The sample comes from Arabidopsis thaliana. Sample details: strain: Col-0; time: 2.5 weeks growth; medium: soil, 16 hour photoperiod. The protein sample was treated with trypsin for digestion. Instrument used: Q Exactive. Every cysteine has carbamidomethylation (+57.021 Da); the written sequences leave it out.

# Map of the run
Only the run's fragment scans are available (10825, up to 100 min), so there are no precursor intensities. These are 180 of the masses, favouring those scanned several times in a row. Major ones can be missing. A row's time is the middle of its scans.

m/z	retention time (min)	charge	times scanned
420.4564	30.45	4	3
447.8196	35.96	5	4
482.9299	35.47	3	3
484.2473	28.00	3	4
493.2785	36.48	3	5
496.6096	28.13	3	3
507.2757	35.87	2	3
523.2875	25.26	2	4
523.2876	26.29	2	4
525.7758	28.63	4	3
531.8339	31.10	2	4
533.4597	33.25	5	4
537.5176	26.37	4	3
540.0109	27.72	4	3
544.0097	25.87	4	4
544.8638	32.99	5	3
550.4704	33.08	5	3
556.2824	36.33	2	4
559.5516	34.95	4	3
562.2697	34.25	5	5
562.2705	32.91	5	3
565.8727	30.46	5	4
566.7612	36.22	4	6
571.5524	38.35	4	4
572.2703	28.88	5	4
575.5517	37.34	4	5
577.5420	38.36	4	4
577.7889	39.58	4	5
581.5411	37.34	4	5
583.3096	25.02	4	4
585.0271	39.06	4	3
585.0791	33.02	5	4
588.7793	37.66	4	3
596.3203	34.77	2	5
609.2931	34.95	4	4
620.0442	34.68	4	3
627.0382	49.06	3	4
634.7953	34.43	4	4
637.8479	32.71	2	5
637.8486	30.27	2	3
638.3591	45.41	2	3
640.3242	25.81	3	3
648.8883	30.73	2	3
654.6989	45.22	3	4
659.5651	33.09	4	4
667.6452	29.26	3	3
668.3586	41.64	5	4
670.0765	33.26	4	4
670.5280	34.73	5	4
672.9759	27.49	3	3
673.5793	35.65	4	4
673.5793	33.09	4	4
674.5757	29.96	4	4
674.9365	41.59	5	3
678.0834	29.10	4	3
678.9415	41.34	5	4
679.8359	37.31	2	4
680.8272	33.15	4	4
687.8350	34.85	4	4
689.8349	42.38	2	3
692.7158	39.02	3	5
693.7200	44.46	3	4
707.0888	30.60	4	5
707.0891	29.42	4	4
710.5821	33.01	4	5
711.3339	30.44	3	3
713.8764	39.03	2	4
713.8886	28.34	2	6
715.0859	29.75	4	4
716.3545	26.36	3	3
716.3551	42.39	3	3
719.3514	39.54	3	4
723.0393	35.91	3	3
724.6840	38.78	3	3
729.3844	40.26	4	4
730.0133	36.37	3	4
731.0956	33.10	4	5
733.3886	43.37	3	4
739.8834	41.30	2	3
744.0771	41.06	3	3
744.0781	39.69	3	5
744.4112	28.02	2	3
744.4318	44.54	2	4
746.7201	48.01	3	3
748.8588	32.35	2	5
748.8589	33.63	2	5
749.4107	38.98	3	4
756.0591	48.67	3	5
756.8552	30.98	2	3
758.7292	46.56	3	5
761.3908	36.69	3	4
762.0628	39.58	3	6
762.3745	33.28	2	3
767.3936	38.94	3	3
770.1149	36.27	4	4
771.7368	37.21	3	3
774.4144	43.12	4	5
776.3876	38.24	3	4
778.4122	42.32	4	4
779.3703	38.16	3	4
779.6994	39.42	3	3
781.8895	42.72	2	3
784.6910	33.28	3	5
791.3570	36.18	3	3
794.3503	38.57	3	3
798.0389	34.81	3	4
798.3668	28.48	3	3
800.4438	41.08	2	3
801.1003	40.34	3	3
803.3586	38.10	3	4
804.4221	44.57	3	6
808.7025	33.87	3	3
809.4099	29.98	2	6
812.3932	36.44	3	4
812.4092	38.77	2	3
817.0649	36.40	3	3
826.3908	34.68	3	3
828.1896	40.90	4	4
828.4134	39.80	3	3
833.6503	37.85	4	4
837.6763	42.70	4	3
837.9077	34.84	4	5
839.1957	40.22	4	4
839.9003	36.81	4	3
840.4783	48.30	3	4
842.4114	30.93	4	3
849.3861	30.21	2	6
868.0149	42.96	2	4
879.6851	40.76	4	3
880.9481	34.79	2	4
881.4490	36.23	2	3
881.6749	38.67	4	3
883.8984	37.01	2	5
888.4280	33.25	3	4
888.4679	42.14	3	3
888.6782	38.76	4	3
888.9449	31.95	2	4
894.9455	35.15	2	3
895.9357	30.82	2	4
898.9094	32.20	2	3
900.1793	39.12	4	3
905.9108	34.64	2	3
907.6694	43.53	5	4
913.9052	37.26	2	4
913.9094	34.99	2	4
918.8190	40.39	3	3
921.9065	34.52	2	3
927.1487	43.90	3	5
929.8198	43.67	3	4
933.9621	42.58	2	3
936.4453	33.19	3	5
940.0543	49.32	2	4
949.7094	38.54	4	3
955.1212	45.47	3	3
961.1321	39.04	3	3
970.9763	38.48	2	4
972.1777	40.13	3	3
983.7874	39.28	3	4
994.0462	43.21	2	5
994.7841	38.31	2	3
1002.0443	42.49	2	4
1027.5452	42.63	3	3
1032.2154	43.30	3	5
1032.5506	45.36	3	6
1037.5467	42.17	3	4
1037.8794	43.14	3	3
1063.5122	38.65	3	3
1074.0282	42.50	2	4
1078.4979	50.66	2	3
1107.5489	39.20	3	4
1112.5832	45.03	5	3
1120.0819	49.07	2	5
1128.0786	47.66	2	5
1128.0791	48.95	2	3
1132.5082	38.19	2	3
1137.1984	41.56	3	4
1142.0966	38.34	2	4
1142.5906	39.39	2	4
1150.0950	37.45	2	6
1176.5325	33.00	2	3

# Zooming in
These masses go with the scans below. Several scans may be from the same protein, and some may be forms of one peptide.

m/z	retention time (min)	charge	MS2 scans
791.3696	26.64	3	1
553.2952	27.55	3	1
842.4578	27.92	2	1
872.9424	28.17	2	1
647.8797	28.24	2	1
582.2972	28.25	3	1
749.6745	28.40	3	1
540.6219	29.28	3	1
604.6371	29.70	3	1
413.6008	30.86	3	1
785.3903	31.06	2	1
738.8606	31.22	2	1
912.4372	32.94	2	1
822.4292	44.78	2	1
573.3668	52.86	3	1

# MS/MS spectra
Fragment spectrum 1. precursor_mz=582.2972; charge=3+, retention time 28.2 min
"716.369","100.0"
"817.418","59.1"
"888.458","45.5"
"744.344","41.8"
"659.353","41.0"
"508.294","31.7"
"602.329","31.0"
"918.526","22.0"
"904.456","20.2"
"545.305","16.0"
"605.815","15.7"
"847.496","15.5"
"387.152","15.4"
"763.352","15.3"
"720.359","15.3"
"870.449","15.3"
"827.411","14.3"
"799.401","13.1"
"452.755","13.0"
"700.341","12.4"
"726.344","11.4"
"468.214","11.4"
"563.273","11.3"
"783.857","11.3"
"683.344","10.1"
What each peak is:
y6 545.305
y7 602.329
y8 659.353
y9 716.369
y10 817.418
y11 888.458
b7 744.344
y10-H2O 799.401
y11-H2O 870.449
y14-NH3++ 605.815
Peptide: ISETSPEIATGGGGGNIGK [90%]

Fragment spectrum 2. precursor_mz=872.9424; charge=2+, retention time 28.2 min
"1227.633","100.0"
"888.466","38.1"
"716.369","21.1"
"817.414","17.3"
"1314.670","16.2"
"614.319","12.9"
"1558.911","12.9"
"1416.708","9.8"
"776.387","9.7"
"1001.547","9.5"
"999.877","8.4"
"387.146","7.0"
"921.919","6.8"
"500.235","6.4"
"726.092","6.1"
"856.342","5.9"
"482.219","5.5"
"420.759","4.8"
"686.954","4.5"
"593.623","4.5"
The same neutral mass as scan 1, in a different charge state and at about the same time. The peaks in common include scan 1's y9, y10 and y11.
What each peak is:
y9 716.369
y10 817.414
y11 888.466
y12 1001.547
y14 1227.633
y14++ 614.319
y15 1314.670
b5-H2O 500.235
Peptide: ISETSPEIATGGGGGNIGK [90%]

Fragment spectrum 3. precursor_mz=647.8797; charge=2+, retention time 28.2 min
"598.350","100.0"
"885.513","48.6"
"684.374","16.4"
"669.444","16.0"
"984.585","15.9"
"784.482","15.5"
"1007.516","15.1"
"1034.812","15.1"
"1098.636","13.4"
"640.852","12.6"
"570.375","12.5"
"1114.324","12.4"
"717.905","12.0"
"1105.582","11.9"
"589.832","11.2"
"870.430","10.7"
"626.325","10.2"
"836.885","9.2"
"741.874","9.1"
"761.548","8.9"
What each peak is:
y5 570.375
y6 669.444
y7 784.482
y8 885.513
y9 984.585
y10 1098.636
y11++ 598.350
b6 626.325
y11-NH3++ 589.832
Peptide: VPNVTDVGLKPR [99%]

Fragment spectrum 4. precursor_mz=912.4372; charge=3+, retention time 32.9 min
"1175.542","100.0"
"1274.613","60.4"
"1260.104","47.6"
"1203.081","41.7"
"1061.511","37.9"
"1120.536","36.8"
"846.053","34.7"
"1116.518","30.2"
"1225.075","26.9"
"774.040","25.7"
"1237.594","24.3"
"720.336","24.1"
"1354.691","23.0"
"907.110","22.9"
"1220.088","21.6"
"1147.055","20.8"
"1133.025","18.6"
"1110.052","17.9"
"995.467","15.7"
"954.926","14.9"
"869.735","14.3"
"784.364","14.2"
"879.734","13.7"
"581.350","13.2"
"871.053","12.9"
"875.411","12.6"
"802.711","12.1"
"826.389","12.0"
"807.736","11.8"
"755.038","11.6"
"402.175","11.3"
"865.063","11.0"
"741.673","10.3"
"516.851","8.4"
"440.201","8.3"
What each peak is: -
Peptide: not identified

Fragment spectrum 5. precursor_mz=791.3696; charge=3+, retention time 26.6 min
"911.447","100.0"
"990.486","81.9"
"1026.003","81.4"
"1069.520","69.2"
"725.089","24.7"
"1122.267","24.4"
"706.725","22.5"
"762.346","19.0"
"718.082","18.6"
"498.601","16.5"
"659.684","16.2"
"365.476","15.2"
What each peak is:
y8 762.346
y18++ 911.447
y20++ 990.486
y21++ 1026.003
y22++ 1069.520
Peptide: M[Oxidation]SSASAGEYRPSAVSLSSNGGGQR [60%]

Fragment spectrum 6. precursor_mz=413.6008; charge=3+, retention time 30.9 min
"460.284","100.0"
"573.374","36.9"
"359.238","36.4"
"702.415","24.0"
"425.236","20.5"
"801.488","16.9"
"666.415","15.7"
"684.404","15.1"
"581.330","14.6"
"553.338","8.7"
What each peak is:
y3 359.238
y4 460.284
y5 573.374
y6 702.415
y7 801.488
b6 666.415
y6-H2O 684.404
PVVE internal 425.236
Peptide: IKPVVEITAIR [99%]

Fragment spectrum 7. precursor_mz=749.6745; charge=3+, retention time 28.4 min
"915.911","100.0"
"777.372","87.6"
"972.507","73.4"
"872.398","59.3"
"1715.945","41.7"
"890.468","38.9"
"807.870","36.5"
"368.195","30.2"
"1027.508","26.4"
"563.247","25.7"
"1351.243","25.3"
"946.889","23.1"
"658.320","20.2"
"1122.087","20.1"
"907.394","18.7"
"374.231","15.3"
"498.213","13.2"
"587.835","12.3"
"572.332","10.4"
What each peak is:
y5 563.247
y7 777.372
y8 890.468
y9 1027.508
y14++ 807.870
y15++ 872.398
y16++ 915.911
y6-H2O 658.320
y16-NH3++ 907.394
Peptide: ESSLSENNTEEHITIGSDER [90%]

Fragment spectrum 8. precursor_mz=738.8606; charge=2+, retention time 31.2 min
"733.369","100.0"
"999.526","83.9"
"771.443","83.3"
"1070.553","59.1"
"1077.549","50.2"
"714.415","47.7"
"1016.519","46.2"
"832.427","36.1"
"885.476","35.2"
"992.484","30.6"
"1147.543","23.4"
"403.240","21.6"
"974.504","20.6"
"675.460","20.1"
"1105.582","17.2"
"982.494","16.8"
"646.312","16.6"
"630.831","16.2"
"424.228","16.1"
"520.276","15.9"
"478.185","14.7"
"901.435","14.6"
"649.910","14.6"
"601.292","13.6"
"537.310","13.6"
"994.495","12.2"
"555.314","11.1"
What each peak is:
y6 714.415
y7 771.443
y8 885.476
y9 999.526
y10 1070.553
b5 478.185
y9-NH3 982.494
Peptide: SGDFANNGPTLEVR [90%]

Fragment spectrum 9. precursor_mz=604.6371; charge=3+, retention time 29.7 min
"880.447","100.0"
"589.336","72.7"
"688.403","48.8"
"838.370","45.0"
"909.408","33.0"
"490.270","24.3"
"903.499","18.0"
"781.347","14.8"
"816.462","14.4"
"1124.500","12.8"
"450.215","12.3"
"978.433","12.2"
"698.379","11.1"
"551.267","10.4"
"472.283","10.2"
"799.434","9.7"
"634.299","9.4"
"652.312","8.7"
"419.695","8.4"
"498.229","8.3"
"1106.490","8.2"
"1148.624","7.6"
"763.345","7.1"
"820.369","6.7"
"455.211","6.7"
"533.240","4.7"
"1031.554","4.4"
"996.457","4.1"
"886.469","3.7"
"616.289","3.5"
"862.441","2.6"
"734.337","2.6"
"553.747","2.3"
What each peak is:
y4 490.270
y5 589.336
y6 688.403
y7 816.462
y8 903.499
y10 1031.554
b4 450.215
b5 551.267
b6 652.312
b7 781.347
b8 838.370
b8++ 419.695
b9 909.408
b9++ 455.211
b10 996.457
b11 1124.500
y7-NH3 799.434
y8-NH3 886.469
b5-H2O 533.240
b6-H2O 634.299
b7-H2O 763.345
b8-H2O 820.369
b10-H2O 978.433
b11-H2O 1106.490
b11-H2O++ 553.747
Peptide: [Acetyl]-AHAQTTEGASQVVESVR [99%]

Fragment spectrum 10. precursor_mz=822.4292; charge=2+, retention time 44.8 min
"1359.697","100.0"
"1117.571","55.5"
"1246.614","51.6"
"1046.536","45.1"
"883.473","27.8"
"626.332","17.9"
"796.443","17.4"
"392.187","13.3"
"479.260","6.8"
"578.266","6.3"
What each peak is:
y4 479.260
y5 626.332
y7 796.443
y8 883.473
y9 1046.536
y10 1117.571
y11 1246.614
y12 1359.697
Peptide: NGILEAYSGIFQGFK [99%]

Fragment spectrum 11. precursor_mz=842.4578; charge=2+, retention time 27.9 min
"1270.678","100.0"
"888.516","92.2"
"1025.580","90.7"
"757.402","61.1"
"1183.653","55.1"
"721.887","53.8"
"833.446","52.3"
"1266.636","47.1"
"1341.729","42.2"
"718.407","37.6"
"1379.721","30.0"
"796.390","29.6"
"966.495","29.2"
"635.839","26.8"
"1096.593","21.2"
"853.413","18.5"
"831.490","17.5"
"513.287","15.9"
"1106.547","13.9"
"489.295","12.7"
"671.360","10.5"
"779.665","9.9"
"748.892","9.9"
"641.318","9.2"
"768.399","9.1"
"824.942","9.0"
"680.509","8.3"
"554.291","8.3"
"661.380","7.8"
What each peak is:
y5 489.295
y7 661.380
y8 718.407
y9 831.490
y10 888.516
y11 1025.580
y11++ 513.287
y12 1096.593
y13 1183.653
y14 1270.678
y14++ 635.839
y15 1341.729
y15++ 671.360
y16++ 721.887
y17++ 757.402
b9 796.390
b10 853.413
b11 966.495
b15 1266.636
b16 1379.721
y17-NH3++ 748.892
b8-H2O 641.318
b13-H2O 1106.547
a9 768.399
prec-H2O++ 833.446
Peptide: GIATASSAHGLGTAALSAK [99%]

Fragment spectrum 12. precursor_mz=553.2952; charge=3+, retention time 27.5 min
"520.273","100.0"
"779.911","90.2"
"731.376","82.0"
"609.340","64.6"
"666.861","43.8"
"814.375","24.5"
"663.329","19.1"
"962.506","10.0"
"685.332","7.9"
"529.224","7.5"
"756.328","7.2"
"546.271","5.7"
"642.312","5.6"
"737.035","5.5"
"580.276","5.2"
What each peak is:
y9 962.506
y11++ 609.340
y12++ 666.861
y13++ 731.376
y14++ 779.911
y14+++ 520.273
Peptide: VPEDVRPSAGQALYR [90%]

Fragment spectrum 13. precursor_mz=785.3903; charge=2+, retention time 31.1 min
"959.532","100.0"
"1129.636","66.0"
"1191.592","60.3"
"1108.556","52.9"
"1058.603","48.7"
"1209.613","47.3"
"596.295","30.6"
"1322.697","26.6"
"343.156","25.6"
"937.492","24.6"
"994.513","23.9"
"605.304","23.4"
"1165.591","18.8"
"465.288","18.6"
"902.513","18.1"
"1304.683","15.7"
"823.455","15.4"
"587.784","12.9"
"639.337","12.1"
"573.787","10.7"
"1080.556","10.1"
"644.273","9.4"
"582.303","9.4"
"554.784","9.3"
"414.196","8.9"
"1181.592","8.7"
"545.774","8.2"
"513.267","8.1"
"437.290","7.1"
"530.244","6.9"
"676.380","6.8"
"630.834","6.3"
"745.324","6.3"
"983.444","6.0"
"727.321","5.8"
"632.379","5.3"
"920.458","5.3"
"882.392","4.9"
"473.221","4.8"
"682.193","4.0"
What each peak is: -
Peptide: none found

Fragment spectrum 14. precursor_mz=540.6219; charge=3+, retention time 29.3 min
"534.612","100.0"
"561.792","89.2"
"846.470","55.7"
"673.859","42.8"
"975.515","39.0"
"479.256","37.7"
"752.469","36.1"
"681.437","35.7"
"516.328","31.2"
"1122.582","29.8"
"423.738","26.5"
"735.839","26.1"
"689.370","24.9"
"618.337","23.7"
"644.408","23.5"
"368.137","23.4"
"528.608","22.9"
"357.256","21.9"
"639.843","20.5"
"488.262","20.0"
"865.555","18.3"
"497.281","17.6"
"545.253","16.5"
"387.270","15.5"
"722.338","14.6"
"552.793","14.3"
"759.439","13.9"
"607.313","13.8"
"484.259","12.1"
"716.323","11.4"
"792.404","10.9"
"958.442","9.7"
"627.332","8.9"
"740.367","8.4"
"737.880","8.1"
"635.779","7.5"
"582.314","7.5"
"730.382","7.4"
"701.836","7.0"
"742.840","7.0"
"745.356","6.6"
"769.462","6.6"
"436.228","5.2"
What each peak is:
y3 387.270
y5 644.408
y6 759.439
y7 846.470
y7++ 423.738
y8 975.515
y8++ 488.262
y9 1122.582
y9++ 561.792
y10++ 618.337
y8-H2O++ 479.256
y9-H2O++ 552.793
y11-NH3++ 673.859
y12-NH3++ 737.880
b5-H2O 627.332
prec-H2O+++ 534.612
Peptide: QQQIFESDKELVR [99%]

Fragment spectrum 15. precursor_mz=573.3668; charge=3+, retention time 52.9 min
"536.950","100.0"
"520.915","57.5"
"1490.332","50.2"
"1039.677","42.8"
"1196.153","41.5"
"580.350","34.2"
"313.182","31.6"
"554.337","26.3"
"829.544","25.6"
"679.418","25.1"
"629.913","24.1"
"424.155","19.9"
What each peak is:
y7 829.544
y9 1039.677
b3 313.182
b6 580.350
b7 679.418
Peptide: QALPGLVPLLLETLLK [90%]

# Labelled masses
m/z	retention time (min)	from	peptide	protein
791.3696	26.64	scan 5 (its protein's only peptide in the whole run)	M[Oxidation]SSASAGEYRPSAVSLSSNGGGQR (uncertain)	COG1, if the peptide is right (rests on one peptide)
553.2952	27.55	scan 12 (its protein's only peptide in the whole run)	VPEDVRPSAGQALYR	hypothetical protein (A0A7G2FGH9) (rests on one peptide)
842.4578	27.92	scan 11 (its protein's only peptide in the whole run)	GIATASSAHGLGTAALSAK	PLGG1 (rests on one peptide)
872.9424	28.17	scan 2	ISETSPEIATGGGGGNIGK	Protein RETICULATA-RELATED 1, chloroplastic (A0A654G4D5)
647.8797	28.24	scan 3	VPNVTDVGLKPR	AIM1
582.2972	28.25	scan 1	ISETSPEIATGGGGGNIGK	Protein RETICULATA-RELATED 1, chloroplastic (A0A654G4D5)
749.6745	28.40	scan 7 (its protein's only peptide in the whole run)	ESSLSENNTEEHITIGSDER	GPI ethanolamine phosphate transferase 1 (A0A7G2EHA4) (rests on one peptide)
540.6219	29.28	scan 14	QQQIFESDKELVR	SAD2
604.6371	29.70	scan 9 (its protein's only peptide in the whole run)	[Acetyl]-AHAQTTEGASQVVESVR	DNA-directed RNA polymerase subunit (A0A178V7U2) (rests on one peptide)
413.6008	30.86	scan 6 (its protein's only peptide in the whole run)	IKPVVEITAIR	OSCA3.1 (rests on one peptide)
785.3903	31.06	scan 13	unlabelled	-
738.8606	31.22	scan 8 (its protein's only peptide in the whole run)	SGDFANNGPTLEVR	hypothetical protein (A0A7G2F6T4) (rests on one peptide)
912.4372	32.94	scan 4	unlabelled	-
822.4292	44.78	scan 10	NGILEAYSGIFQGFK	KPNB1
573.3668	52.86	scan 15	QALPGLVPLLLETLLK	KPNB1

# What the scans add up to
- Scans 10 and 15: 2 peptides of Importin subunit beta-1 (KPNB1, Q9FJD4). These scans cover residues 316-331 and 763-777 of its 870 residues.